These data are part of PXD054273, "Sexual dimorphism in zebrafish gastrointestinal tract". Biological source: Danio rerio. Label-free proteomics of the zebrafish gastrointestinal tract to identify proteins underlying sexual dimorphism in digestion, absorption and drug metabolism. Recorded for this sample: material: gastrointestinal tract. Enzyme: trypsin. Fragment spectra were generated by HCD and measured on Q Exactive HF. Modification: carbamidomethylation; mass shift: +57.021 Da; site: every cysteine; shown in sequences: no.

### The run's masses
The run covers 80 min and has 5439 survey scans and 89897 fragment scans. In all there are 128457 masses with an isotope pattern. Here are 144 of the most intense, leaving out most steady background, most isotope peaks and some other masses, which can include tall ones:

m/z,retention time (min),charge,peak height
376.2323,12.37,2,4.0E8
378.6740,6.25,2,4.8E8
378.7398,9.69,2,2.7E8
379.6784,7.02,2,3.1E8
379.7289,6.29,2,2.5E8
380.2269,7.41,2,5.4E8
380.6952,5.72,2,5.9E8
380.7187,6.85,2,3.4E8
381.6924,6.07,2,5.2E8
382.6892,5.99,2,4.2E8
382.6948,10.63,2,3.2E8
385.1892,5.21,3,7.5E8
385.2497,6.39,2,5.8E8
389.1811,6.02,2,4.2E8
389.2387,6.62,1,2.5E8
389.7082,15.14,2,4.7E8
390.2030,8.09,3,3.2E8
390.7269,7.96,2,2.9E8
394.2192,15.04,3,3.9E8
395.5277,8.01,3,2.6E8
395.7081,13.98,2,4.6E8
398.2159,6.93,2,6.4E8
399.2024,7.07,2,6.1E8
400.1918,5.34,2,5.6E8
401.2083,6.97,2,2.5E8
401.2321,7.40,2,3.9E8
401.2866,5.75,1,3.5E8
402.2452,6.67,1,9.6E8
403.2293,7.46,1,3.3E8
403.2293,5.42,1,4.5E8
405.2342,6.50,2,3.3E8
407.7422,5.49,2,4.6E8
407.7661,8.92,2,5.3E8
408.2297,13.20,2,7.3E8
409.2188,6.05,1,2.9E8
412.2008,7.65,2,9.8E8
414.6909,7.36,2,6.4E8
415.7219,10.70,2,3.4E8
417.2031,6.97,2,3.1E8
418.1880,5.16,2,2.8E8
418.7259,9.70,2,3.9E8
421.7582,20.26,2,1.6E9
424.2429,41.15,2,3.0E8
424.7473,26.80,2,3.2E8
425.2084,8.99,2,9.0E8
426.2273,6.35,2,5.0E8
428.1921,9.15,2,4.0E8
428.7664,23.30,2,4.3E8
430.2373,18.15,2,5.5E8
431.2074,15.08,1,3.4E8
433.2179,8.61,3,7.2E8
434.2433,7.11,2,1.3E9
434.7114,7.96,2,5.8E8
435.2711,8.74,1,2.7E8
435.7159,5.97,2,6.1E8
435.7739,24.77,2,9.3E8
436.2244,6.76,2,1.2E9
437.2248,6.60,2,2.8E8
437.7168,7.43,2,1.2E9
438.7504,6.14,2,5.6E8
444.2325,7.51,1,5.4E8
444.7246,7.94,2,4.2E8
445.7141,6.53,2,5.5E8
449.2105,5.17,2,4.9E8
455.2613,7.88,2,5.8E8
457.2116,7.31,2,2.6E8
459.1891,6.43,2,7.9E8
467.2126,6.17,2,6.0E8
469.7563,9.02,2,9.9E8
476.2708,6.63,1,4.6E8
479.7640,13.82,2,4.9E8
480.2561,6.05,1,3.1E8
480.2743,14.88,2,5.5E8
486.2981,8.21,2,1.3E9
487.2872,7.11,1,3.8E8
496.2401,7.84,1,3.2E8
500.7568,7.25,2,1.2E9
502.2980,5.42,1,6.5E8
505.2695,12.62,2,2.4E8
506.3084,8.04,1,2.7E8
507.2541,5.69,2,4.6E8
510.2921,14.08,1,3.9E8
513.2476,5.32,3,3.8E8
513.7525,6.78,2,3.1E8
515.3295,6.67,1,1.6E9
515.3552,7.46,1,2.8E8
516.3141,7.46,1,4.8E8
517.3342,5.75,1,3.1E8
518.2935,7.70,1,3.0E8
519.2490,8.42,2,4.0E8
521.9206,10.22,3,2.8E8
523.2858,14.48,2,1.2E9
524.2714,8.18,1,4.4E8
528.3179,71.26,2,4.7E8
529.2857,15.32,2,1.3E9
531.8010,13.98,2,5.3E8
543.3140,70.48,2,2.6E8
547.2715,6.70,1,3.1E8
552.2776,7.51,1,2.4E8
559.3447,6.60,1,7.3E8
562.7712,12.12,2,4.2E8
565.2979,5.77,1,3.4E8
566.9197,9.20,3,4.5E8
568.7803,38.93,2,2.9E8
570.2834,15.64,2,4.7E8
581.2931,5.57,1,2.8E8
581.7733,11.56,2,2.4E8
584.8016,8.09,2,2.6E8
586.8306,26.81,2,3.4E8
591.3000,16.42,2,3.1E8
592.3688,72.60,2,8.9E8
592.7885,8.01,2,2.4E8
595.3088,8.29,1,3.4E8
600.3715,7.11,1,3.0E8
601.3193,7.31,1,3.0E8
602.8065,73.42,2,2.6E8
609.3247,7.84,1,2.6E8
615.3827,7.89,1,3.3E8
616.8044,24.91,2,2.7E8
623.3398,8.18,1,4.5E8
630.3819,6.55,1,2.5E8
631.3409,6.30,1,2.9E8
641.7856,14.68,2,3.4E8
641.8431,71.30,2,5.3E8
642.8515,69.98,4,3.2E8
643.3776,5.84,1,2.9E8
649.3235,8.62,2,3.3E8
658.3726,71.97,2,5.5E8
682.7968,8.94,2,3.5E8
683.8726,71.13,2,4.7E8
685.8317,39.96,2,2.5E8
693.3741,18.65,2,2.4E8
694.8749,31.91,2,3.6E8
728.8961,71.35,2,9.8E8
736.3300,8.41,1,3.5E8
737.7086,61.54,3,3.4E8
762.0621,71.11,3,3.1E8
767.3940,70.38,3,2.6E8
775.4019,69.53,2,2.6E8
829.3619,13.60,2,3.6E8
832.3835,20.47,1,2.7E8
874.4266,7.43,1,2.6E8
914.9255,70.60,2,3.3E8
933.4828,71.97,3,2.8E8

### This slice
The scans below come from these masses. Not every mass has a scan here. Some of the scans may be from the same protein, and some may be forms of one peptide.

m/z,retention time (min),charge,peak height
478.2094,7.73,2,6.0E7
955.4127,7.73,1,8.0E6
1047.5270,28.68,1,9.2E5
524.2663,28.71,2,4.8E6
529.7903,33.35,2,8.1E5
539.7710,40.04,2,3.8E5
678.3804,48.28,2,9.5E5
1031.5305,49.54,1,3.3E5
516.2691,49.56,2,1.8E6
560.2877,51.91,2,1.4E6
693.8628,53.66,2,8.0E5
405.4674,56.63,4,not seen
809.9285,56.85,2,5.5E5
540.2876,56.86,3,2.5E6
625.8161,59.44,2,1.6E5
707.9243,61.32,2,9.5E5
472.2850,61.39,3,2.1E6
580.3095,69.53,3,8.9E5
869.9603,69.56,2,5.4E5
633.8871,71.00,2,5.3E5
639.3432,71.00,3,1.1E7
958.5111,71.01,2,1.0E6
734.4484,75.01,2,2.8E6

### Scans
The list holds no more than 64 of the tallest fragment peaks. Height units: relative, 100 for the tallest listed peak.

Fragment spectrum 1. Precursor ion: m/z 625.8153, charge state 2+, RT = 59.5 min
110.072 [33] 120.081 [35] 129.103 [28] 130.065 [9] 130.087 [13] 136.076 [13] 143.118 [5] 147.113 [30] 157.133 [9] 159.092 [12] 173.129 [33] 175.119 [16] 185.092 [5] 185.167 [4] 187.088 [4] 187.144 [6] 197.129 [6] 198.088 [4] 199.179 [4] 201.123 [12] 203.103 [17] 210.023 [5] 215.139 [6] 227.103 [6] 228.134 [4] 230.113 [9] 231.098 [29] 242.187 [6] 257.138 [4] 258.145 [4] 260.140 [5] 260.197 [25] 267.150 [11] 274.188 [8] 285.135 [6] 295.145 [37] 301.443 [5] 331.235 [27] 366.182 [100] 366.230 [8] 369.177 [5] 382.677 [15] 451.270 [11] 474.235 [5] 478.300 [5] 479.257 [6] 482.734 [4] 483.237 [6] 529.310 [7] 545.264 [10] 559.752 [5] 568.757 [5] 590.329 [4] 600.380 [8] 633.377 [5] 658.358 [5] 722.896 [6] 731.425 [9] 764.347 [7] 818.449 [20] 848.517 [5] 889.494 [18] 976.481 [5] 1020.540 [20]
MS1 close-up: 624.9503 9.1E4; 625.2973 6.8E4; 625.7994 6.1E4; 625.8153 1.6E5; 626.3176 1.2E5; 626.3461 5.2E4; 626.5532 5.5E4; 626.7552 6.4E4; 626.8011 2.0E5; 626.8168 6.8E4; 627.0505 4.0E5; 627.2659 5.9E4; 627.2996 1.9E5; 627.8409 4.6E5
Interpreted peaks: 175.119 y1, 600.380 y5, 731.425 y6, 818.449 y7, 889.494 y8, 1020.540 y9, 231.098 b2, 203.103 a2
Proposed peptides:
1. TEMASMIQAIR [0.99]
Protein: Acid ceramidase (asah1b, Q6PH71)

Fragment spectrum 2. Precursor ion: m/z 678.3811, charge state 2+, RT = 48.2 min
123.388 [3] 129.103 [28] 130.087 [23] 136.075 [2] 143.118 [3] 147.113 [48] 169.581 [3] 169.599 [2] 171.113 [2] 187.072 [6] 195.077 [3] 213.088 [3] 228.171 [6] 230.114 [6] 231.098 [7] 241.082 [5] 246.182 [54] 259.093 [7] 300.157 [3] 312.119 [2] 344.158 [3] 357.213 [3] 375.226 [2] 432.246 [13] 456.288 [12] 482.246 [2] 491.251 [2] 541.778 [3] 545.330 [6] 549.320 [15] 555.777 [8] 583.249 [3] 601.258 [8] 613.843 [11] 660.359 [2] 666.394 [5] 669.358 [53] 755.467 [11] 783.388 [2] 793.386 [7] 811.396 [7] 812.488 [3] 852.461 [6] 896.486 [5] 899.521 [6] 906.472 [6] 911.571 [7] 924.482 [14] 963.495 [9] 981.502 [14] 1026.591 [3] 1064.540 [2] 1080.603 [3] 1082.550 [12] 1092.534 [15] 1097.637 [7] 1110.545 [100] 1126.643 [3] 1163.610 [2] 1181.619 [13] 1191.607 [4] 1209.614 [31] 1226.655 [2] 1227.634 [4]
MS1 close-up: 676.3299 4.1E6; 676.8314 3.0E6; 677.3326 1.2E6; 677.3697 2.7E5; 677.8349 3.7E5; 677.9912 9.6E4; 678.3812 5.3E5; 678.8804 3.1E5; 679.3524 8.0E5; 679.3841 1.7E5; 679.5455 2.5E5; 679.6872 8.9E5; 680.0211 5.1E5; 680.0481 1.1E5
Interpreted peaks: 147.113 y1, 246.182 y2, 812.488 y7, 899.521 y8, 1126.643 y10, 230.114 b2, 344.158 b3, 129.103 y1-H2O, 130.087 y1-NH3, 228.171 y2-H2O, 213.088 b2-NH3
Proposed peptides:
1. TQNISPLELNVK [0.98]
Protein: Acid ceramidase (asah1b, Q6PH71)

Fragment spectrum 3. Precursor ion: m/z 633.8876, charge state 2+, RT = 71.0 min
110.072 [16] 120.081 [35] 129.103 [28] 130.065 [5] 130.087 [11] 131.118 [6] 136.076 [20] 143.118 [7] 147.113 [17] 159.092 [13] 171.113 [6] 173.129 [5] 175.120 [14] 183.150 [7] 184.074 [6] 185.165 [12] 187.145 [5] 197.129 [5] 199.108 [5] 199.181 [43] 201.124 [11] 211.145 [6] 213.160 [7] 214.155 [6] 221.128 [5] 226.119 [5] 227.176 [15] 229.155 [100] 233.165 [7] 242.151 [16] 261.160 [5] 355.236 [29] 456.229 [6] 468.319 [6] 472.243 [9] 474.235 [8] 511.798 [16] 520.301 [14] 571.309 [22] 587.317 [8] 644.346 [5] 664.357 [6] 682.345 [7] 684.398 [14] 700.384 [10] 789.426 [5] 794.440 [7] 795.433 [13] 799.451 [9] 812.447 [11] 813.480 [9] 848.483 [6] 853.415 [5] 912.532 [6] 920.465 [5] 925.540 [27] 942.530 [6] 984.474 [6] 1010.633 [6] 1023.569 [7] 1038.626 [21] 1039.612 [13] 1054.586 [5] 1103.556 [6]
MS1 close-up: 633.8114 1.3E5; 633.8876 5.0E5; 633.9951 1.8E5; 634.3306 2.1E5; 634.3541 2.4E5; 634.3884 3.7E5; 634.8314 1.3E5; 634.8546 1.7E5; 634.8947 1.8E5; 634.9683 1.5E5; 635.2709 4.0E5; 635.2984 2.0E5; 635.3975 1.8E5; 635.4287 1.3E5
Interpreted peaks: 229.155 y2, 700.384 y6, 799.451 y7, 912.532 y8, 227.176 b2, 355.236 b3, 468.319 b4, 925.540 b8, 1038.626 b9, 211.145 y2-H2O, 1023.569 y9-NH3, 511.798 y9-H2O^2+, 199.181 a2, 1010.633 a9, 472.243 int DKDL
Proposed peptides:
1. LIQLVDKDLPL [0.99]
Protein: Acid ceramidase (asah1b, Q6PH71)

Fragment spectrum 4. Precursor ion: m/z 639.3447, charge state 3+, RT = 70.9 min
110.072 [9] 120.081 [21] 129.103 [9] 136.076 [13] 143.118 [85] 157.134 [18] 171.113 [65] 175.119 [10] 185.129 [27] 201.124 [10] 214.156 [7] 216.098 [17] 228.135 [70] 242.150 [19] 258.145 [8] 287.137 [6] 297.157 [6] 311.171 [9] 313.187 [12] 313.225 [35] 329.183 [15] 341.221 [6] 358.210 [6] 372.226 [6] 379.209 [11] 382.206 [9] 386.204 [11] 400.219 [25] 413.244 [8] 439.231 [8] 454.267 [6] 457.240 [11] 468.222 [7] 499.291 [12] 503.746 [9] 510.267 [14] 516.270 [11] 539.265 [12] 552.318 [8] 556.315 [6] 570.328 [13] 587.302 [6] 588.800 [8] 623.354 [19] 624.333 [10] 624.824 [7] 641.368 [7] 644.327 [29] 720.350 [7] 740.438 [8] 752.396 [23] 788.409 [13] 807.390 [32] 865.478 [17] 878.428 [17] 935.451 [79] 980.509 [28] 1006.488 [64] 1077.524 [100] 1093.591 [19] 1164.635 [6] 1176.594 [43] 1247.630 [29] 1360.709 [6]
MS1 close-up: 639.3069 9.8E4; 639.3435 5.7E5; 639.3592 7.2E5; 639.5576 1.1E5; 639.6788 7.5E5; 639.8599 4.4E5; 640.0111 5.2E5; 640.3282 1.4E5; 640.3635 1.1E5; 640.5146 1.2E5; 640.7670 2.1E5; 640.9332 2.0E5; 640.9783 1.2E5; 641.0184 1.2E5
Interpreted peaks: 175.119 y1, 379.209 y3, 516.270 y4, 587.302 y5, 644.327 y6, 807.390 y7, 878.428 y8, 935.451 y9, 1006.488 y10, 503.746 y10^2+, 1077.524 y11, 539.265 y11^2+, 1176.594 y12, 588.800 y12^2+, 1247.630 y13, 1360.709 y14, 788.409 y17^2+, 171.113 b2, 228.135 b3, 341.221 b4, 556.315 b7, 740.438 b9, 143.118 a2, 313.225 a4, 157.134 int AL-CO, 185.129 int AL, 201.124 int IS, 216.098 int SGA, 242.150 int AGI, 258.145 int GIS, 313.187 int GALA, 329.183 int AGIS, 110.072 imm. H, 120.081 imm. F, 136.076 imm. Y
Proposed peptides:
1. VAGISGALAVAAGAYGAHGFR [0.99]
Protein: Transmembrane protein 256 (tmem256, Q568J8)

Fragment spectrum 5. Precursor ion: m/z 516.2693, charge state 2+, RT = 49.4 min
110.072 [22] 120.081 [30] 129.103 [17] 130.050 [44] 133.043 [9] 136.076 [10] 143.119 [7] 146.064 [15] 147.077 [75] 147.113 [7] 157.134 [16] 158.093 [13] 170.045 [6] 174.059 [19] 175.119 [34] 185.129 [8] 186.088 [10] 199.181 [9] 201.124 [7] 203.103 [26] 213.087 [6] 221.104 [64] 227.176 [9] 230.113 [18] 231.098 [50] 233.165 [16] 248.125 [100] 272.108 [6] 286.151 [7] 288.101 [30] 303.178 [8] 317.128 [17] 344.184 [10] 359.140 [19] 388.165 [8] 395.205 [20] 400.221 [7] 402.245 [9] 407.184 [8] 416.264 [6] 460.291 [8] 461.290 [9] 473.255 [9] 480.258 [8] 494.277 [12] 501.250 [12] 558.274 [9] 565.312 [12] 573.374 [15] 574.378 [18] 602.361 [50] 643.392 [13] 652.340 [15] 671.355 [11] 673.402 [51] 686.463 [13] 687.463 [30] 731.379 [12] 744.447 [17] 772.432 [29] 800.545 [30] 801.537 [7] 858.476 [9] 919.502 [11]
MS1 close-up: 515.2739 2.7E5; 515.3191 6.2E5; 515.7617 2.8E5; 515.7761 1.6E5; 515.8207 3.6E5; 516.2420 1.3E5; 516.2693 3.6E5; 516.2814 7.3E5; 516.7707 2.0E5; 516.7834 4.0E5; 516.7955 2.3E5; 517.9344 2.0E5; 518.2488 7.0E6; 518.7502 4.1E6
Interpreted peaks: 175.119 y1, 303.178 y2, 402.245 y3, 602.361 y5, 673.402 y6, 744.447 y7, 858.476 y8, 174.059 b1, 288.101 b2, 359.140 b3, 158.093 y1-NH3, 286.151 y2-NH3, 146.064 a1, 230.113 int AAS
Proposed peptides:
1. (ac)-MNAASLVQR [0.99]
Protein: Transmembrane protein 256 (tmem256, Q568J8)

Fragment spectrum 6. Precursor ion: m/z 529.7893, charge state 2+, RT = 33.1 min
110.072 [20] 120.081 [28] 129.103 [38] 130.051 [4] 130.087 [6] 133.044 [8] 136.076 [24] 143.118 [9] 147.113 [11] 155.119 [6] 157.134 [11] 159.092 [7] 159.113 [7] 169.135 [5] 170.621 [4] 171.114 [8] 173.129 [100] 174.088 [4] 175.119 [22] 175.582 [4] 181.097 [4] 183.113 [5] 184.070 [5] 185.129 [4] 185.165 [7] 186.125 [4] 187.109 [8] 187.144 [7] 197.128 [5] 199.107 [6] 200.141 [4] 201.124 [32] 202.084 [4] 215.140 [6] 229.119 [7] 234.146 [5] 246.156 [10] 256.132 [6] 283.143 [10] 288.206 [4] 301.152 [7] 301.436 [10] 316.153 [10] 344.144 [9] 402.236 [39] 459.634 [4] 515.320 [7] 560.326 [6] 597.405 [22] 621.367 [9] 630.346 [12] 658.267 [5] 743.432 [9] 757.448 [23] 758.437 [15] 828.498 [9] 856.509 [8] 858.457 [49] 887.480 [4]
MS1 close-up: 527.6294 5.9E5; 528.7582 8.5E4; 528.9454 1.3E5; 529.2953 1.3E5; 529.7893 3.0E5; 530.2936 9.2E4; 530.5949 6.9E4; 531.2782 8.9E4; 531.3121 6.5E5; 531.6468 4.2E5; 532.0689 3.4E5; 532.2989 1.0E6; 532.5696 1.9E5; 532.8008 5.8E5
Interpreted peaks: 147.113 y1, 234.146 y2, 402.236 y4, 515.320 y5, 630.346 y6, 743.432 y7, 858.457 y8, 201.124 b2, 316.153 b3, 129.103 y1-H2O, 130.087 y1-NH3, 183.113 b2-H2O, 173.129 a2, 256.132 int PAS, 344.144 int DLD
Proposed peptides:
1. TVDLDLPASK [0.99]
Protein: Acid ceramidase (asah1b, Q6PH71)

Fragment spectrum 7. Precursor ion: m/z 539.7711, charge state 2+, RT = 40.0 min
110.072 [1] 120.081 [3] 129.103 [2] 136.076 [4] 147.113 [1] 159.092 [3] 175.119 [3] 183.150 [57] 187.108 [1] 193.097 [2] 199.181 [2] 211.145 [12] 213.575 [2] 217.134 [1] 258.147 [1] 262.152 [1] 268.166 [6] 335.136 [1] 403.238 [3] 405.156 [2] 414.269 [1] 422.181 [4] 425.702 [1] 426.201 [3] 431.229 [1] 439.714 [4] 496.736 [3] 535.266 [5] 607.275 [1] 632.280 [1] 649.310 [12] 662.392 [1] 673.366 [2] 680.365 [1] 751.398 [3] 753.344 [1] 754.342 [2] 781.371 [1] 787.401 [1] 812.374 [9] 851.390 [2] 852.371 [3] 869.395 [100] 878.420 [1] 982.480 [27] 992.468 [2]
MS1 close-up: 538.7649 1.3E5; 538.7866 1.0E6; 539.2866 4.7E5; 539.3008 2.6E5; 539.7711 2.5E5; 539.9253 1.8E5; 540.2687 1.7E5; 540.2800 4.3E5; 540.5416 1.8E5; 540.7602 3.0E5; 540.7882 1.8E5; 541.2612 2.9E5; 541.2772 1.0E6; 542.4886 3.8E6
Interpreted peaks: 175.119 y1, 781.371 y6, 878.420 y7, 439.714 y7^2+, 120.081 imm. F
Proposed peptides:
1. ISPGFCLER [0.90]
Protein: UDP-glucuronosyltransferase (ugt2a4, B8JMA7)

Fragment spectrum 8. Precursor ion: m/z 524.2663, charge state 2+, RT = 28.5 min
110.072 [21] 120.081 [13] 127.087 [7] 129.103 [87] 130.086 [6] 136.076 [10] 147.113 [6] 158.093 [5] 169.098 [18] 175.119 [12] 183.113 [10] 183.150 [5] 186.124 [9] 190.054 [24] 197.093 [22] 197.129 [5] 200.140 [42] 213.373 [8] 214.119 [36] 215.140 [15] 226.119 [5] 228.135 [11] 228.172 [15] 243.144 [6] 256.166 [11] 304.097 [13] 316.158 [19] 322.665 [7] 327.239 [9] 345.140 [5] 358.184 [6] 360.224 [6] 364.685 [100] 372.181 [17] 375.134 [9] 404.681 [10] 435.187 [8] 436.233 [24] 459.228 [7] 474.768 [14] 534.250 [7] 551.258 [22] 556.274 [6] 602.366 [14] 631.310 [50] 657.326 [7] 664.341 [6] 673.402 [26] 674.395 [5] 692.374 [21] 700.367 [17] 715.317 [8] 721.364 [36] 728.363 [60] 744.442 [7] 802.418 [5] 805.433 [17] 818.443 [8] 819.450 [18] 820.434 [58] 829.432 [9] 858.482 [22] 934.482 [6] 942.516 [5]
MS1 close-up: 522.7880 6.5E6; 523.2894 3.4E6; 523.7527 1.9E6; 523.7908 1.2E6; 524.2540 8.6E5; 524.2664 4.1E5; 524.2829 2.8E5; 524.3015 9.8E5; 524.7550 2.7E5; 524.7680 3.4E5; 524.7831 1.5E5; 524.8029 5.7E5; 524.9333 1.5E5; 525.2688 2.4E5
Relative to scan 5, this peptide measures about 15.99 Da heavier. Recurring here: scan 5's y1, y5, y6, y7 and y8. Moved by the same mass: scan 5's b1 to 190.054, b2 to 304.097, b3 to 375.134.
Interpreted peaks: 175.119 y1, 602.366 y5, 673.402 y6, 744.442 y7, 858.482 y8, 190.054 b1, 304.097 b2, 375.134 b3, 158.093 y1-NH3
Proposed peptides:
1. (ac)-M(ox)NAASLVQR [0.90]
Protein: Transmembrane protein 256 (tmem256, Q568J8)

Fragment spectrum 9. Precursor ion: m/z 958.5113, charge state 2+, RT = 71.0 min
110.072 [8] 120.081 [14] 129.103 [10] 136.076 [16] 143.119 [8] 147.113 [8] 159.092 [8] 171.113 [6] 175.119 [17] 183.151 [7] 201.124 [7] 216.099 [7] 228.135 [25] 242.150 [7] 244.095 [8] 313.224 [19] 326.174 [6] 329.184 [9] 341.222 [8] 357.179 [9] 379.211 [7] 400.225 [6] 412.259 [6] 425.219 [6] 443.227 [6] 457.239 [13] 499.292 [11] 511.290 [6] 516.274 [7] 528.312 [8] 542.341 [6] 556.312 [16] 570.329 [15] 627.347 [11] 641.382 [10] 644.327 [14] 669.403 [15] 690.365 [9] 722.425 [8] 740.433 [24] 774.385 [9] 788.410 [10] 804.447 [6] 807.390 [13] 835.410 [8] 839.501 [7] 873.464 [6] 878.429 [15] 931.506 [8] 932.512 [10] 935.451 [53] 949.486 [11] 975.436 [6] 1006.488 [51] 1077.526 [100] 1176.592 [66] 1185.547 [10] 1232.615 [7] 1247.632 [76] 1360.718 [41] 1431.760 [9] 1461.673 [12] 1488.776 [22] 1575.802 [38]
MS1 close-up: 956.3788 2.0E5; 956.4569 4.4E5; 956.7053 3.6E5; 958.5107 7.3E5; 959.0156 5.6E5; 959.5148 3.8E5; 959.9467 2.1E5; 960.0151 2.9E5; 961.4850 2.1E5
Same neutral mass as scan 4, in a different charge state and at about the same time. Recurring here: scan 4's y8, y9, y10, y11, y12, y13, y14 and y17^2+.
Interpreted peaks: 175.119 y1, 379.211 y3, 516.274 y4, 644.327 y6, 807.390 y7, 878.429 y8, 935.451 y9, 1006.488 y10, 1077.526 y11, 1176.592 y12, 1247.632 y13, 1360.718 y14, 1431.760 y15, 1488.776 y16, 1575.802 y17, 788.410 y17^2+, 873.464 y19^2+, 171.113 b2, 228.135 b3, 341.222 b4, 556.312 b7, 669.403 b8, 740.433 b9, 839.501 b10, 722.425 b9-H2O, 143.119 a2, 313.224 a4, 201.124 int IS, 216.099 int SGA, 242.150 int AGI, 329.184 int AGIS, 110.072 imm. H, 120.081 imm. F, 136.076 imm. Y
Proposed peptides:
1. VAGISGALAVAAGAYGAHGFR [0.99]
Protein: Transmembrane protein 256 (tmem256, Q568J8)

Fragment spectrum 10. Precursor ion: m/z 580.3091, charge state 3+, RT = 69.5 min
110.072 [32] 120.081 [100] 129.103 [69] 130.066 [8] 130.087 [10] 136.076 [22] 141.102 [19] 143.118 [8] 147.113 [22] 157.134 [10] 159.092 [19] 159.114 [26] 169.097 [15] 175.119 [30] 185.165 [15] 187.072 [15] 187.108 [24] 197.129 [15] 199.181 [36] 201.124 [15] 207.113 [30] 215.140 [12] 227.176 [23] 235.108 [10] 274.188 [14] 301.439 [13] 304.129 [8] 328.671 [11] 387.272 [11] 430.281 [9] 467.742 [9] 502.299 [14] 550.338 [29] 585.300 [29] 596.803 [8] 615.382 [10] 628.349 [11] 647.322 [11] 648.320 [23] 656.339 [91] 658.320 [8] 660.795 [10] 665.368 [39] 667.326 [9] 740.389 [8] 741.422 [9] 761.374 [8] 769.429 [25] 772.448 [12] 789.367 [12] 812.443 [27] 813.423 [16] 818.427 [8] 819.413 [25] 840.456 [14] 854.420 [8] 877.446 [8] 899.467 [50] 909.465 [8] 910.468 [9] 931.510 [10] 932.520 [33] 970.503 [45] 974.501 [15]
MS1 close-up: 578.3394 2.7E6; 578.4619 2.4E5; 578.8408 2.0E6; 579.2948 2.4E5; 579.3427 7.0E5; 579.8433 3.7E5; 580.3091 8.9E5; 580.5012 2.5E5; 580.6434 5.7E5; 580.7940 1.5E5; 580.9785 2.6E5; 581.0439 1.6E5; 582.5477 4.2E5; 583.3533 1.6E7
Interpreted peaks: 175.119 y1, 274.188 y2, 387.272 y3, 550.338 y4, 665.368 y5, 812.443 y6, 899.467 y7, 970.503 y8, 585.300 b5, 656.339 b6, 328.671 b6^2+, 769.429 b7, 840.456 b8, 910.468 b9-NH3, 207.113 int SF-CO, 235.108 int SF, 120.081 imm. F, 136.076 imm. Y
Proposed peptides:
1. RTPTEALASFDYIVR [0.99]
Protein: Prostaglandin E synthase 2 (ptges2, Q7ZUC7)

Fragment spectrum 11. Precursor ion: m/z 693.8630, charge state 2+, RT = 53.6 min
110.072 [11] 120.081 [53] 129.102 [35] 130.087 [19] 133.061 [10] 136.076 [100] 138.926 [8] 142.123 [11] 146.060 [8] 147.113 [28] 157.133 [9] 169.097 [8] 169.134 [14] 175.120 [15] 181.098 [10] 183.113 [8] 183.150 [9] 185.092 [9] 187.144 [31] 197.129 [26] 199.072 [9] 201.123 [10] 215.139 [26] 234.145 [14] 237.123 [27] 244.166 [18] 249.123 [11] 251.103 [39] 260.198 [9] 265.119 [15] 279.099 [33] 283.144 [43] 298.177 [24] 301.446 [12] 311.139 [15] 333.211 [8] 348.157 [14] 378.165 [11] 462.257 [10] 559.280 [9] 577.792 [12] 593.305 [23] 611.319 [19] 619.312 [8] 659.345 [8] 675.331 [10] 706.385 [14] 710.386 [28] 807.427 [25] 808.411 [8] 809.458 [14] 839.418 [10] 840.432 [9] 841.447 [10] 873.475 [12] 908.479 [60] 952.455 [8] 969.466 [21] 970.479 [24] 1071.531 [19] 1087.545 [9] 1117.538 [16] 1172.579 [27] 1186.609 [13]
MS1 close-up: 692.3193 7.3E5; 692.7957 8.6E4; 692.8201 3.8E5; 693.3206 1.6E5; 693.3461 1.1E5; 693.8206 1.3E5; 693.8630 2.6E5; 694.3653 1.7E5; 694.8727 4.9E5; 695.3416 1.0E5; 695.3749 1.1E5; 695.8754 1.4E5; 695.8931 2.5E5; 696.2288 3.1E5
Interpreted peaks: 147.113 y1, 234.145 y2, 333.211 y3, 462.257 y4, 593.305 y5, 706.385 y6, 807.427 y7, 908.479 y8, 1071.531 y9, 1172.579 y10, 215.139 b2, 129.102 y1-H2O, 130.087 y1-NH3, 577.792 y10-H2O^2+, 197.129 b2-H2O, 298.177 b3-H2O, 187.144 a2, 136.076 imm. Y
Proposed peptides:
1. LTTYTTLMEVSK [0.99]
Protein: Acid ceramidase (asah1b, Q6PH71)

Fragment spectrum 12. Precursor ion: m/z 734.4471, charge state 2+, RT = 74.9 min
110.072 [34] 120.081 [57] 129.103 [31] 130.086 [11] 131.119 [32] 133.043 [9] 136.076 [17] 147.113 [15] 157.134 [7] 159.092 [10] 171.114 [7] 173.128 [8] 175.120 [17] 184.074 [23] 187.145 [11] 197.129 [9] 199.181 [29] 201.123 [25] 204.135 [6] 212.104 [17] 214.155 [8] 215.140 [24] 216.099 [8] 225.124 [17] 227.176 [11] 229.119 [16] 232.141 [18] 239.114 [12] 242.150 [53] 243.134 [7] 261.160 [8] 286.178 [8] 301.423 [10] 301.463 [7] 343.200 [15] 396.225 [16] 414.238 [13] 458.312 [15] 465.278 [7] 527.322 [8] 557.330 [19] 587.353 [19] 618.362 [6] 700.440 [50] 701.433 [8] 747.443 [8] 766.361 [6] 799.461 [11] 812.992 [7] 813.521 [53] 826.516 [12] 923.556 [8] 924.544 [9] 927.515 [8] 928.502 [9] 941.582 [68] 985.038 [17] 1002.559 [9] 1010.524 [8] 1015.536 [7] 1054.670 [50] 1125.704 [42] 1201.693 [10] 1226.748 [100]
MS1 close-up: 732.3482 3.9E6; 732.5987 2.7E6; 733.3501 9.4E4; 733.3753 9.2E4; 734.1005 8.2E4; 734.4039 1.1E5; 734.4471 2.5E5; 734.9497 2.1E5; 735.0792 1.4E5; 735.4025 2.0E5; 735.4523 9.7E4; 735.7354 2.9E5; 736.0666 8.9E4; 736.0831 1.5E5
Interpreted peaks: 175.120 y1, 232.141 y2, 458.312 y4, 587.353 y5, 700.440 y6, 813.521 y7, 941.582 y8, 1054.670 y9, 1125.704 y10, 1226.748 y11, 242.150 b2, 343.200 b3, 414.238 b4, 527.322 b5, 924.544 y8-NH3, 225.124 b2-NH3, 396.225 b4-H2O, 214.155 a2, 171.114 int LG, 199.181 int II-CO, 215.140 int IE-CO, 227.176 int II, 243.134 int IE, 286.178 int TAL
Proposed peptides:
1. LQTALQIIELLGR [0.99]
Protein: UDP-glucuronosyltransferase (ugt2a4, B8JMA7)

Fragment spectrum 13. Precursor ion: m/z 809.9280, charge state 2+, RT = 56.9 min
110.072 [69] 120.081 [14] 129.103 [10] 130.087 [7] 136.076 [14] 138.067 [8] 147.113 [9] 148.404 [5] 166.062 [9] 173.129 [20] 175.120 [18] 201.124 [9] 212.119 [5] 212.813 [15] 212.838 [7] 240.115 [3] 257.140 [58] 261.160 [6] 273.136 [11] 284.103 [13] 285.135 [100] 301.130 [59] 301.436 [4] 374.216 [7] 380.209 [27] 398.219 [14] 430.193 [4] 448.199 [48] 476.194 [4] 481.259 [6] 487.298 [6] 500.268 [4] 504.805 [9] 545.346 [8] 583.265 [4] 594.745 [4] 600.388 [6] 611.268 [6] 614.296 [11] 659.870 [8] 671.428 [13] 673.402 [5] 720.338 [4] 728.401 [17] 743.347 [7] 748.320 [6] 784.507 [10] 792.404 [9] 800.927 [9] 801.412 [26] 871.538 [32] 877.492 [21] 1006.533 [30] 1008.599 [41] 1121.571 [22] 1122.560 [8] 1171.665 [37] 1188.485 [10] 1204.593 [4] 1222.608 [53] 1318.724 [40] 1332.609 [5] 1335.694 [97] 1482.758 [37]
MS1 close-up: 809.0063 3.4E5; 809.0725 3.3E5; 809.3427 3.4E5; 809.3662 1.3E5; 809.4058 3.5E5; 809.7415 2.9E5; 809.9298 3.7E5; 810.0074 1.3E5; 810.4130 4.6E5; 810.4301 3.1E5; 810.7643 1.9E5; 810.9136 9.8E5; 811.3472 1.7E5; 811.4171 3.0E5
Interpreted peaks: 175.120 y1, 374.216 y4, 487.298 y5, 600.388 y6, 671.428 y7, 784.507 y8, 871.538 y9, 1008.599 y10, 504.805 y10^2+, 1171.665 y11, 1318.724 y12, 659.870 y12^2+, 728.401 y13^2+, 301.130 b2, 448.199 b3, 611.268 b4, 748.320 b5, 430.193 b3-H2O, 273.136 a2, 583.265 a4, 800.927 precursor-H2O^2+, 801.412 precursor-NH3^2+, 173.129 int SL-CO, 201.124 int SL, 257.140 int HF-CO, 285.135 int HF, 110.072 imm. H, 120.081 imm. F, 136.076 imm. Y
Proposed peptides:
1. YHFYHSLALLGAAR [0.99]
Protein: Transmembrane protein 256 (tmem256, Q568J8)

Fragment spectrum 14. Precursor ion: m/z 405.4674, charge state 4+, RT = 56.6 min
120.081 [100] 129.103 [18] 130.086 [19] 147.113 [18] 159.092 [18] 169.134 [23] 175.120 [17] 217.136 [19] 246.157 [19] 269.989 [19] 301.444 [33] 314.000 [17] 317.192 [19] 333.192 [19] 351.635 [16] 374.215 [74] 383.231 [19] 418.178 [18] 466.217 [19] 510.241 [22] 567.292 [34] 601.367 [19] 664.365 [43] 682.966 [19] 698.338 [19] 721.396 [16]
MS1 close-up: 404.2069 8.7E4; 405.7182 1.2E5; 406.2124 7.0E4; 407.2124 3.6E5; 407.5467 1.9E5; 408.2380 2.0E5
Interpreted peaks: 175.120 y1, 246.157 y2, 317.192 y3, 374.215 y4, 418.178 b6^2+, 510.241 b8^2+, 120.081 imm. F
Proposed peptides:
1. YHFYHSLALLGAAR [0.90]
Protein: Transmembrane protein 256 (tmem256, Q568J8)

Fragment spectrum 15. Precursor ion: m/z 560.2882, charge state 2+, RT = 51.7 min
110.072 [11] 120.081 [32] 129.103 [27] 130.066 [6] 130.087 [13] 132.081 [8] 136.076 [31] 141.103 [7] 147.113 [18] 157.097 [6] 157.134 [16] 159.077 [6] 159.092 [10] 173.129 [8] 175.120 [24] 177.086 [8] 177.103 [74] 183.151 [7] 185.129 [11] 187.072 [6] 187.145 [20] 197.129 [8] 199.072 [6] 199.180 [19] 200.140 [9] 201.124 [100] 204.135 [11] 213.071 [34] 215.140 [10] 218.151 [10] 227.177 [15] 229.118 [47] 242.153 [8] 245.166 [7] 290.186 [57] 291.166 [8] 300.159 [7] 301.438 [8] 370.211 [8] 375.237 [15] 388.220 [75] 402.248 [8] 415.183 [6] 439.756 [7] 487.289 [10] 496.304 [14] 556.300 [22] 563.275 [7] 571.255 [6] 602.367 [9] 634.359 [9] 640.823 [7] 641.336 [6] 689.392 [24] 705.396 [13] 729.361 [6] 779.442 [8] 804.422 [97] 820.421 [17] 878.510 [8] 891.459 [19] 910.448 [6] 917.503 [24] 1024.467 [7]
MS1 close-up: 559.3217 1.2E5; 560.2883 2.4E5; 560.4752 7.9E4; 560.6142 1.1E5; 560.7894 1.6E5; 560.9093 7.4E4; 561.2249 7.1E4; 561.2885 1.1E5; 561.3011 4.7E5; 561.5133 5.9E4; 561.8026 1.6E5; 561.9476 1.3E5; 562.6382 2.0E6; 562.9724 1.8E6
Interpreted peaks: 147.113 y1, 204.135 y2, 291.166 y3, 388.220 y4, 487.289 y5, 634.359 y6, 705.396 y7, 820.421 y8, 891.459 y9, 229.118 b2, 300.159 b3, 415.183 b4, 129.103 y1-H2O, 130.087 y1-NH3, 370.211 y4-H2O, 201.124 a2, 120.081 imm. F
Proposed peptides:
1. DLADAFVPSGK [0.99]
Protein: Acid ceramidase (asah1b, Q6PH71)

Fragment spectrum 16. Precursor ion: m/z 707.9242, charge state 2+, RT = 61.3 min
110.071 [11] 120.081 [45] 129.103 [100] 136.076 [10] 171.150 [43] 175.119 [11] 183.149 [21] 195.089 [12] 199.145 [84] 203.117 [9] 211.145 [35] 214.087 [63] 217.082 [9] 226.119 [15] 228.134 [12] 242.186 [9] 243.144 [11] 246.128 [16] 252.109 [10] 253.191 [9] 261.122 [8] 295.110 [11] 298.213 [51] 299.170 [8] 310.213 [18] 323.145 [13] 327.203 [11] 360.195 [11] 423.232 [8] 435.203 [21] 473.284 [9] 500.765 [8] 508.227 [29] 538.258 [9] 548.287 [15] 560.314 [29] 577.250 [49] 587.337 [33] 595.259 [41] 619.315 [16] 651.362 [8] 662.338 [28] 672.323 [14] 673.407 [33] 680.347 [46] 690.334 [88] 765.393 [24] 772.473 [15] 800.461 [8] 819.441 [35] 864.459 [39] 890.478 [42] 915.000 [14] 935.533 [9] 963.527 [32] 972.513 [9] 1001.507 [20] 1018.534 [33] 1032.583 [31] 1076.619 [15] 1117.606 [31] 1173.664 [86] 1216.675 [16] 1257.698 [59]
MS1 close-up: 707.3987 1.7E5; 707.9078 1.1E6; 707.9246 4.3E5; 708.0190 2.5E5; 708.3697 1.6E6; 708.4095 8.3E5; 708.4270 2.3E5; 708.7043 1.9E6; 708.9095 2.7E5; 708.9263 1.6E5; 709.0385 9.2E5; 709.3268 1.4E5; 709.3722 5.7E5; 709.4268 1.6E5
Interpreted peaks: 175.119 y1, 423.232 y3, 538.258 y4, 765.393 y6, 864.459 y7, 963.527 y8, 1076.619 y9, 1173.664 y10, 587.337 y10^2+, 242.186 b2, 120.081 imm. F
Proposed peptides:
1. LKPLVVNIDFTR [0.99]
Protein: Acid ceramidase (asah1b, Q6PH71)
Probable co-eluting peptide: VVVVQAISALCQK (2+), giving 199.145 b2, 298.213 b3, 435.203 y3, 548.287 y4, 819.441 y7, 890.478 y8, 1018.534 y9, 1117.606 y10, 1216.675 y11

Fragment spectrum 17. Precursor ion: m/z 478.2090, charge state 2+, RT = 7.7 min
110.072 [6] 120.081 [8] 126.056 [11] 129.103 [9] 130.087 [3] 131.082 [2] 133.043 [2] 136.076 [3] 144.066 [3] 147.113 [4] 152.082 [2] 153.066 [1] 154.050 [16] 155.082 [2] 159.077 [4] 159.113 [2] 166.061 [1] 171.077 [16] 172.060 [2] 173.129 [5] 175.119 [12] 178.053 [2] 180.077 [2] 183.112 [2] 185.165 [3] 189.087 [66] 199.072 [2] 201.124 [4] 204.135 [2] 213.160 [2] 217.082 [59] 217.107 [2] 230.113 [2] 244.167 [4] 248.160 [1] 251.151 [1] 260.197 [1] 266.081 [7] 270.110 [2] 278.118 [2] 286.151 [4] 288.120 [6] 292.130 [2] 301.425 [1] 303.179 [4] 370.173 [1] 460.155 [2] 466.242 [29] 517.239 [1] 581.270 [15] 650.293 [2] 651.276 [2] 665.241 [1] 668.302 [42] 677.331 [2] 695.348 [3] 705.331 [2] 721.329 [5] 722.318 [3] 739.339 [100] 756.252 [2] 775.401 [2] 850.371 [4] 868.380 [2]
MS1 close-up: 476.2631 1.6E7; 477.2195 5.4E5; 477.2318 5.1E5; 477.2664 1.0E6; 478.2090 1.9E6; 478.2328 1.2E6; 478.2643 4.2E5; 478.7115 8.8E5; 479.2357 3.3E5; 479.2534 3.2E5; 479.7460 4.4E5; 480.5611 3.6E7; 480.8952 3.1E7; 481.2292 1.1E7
Interpreted peaks: 175.119 y1, 303.179 y2, 466.242 y3, 581.270 y4, 668.302 y5, 739.339 y6, 370.173 y6^2+, 868.380 y7, 217.082 b2, 288.120 b3, 286.151 y2-NH3, 650.293 y5-H2O, 651.276 y5-NH3, 721.329 y6-H2O, 722.318 y6-NH3, 850.371 y7-H2O, 199.072 b2-H2O, 270.110 b3-H2O, 189.087 a2, 131.082 int AS-CO, 159.077 int AS, 292.130 int YQ, 136.076 imm. Y
Proposed peptides:
1. SEASDYQR [0.99]
Protein: Transmembrane protein 256 (tmem256, Q568J8)

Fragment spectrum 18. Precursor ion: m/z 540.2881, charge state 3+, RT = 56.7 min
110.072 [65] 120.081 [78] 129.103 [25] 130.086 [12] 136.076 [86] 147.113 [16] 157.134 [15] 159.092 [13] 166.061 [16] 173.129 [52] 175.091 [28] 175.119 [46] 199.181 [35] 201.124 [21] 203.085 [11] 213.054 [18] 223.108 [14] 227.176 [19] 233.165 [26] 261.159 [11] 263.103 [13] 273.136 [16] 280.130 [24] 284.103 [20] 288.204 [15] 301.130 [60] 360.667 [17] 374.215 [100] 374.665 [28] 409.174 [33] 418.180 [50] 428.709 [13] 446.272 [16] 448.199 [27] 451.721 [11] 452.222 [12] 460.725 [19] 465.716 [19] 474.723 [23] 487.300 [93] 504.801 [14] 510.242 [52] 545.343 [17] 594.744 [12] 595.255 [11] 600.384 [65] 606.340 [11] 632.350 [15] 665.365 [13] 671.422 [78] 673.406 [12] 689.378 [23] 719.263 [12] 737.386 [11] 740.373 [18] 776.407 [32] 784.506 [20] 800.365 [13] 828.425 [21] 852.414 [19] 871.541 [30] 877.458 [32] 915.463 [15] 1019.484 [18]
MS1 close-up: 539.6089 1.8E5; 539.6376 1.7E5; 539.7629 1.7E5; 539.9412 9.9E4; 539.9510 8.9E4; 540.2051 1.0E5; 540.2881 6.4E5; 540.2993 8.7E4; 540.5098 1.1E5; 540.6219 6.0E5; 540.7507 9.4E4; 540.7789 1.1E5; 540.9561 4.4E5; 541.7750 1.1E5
Same neutral mass as scan 13, in a different charge state and at about the same time. Recurring here: scan 13's y1, y4, y5, y6, y7, y8, y9 and y10^2+.
Interpreted peaks: 175.119 y1, 374.215 y4, 487.300 y5, 600.384 y6, 671.422 y7, 784.506 y8, 871.541 y9, 504.801 y10^2+, 301.130 b2, 448.199 b3, 374.665 b5^2+, 418.180 b6^2+, 474.723 b7^2+, 1019.484 b8, 510.242 b8^2+, 409.174 b6-H2O^2+, 465.716 b7-H2O^2+, 273.136 a2, 173.129 int SL-CO, 199.181 int LL-CO, 201.124 int SL, 227.176 int LL, 110.072 imm. H, 120.081 imm. F, 136.076 imm. Y
Proposed peptides:
1. YHFYHSLALLGAAR [0.99]
Protein: Transmembrane protein 256 (tmem256, Q568J8)

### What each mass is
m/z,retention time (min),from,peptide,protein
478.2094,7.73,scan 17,SEASDYQR,tmem256
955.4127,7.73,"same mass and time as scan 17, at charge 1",SEASDYQR,tmem256
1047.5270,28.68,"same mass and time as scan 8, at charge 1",(ac)-M(ox)NAASLVQR,tmem256
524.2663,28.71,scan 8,(ac)-M(ox)NAASLVQR,tmem256
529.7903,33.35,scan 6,TVDLDLPASK,asah1b
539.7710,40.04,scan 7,ISPGFCLER,ugt2a4
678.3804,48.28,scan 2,TQNISPLELNVK,asah1b
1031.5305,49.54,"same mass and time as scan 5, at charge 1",(ac)-MNAASLVQR,tmem256
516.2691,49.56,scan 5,(ac)-MNAASLVQR,tmem256
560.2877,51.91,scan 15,DLADAFVPSGK,asah1b
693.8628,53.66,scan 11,LTTYTTLMEVSK,asah1b
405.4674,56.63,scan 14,YHFYHSLALLGAAR,tmem256
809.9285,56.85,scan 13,YHFYHSLALLGAAR,tmem256
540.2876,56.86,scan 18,YHFYHSLALLGAAR,tmem256
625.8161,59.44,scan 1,TEMASMIQAIR,asah1b
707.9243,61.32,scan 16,LKPLVVNIDFTR,asah1b
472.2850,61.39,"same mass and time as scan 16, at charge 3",LKPLVVNIDFTR,asah1b
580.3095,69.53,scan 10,RTPTEALASFDYIVR,ptges2
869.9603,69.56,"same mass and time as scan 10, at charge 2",RTPTEALASFDYIVR,ptges2
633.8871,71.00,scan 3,LIQLVDKDLPL,asah1b
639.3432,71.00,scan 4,VAGISGALAVAAGAYGAHGFR,tmem256
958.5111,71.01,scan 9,VAGISGALAVAAGAYGAHGFR,tmem256
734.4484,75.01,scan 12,LQTALQIIELLGR,ugt2a4

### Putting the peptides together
- Scans 1, 2, 3, 6, 11, 15 and 16: 7 peptides of Acid ceramidase (asah1b, Q6PH71). These scans cover residues 51-60, 71-103, 182-193, 299-310 and 367-378 of its 395 residues.
- Scans 4, 5, 8, 9, 13, 14, 17 and 18: 4 peptides of Transmembrane protein 256 (tmem256, Q568J8). These scans cover residues 1-30, 32-39 and 48-61 of its 114 residues.
- Scans 7 and 12: 2 peptides of UDP-glucuronosyltransferase (ugt2a4, B8JMA7). These scans cover residues 105-117 and 173-181 of its 534 residues.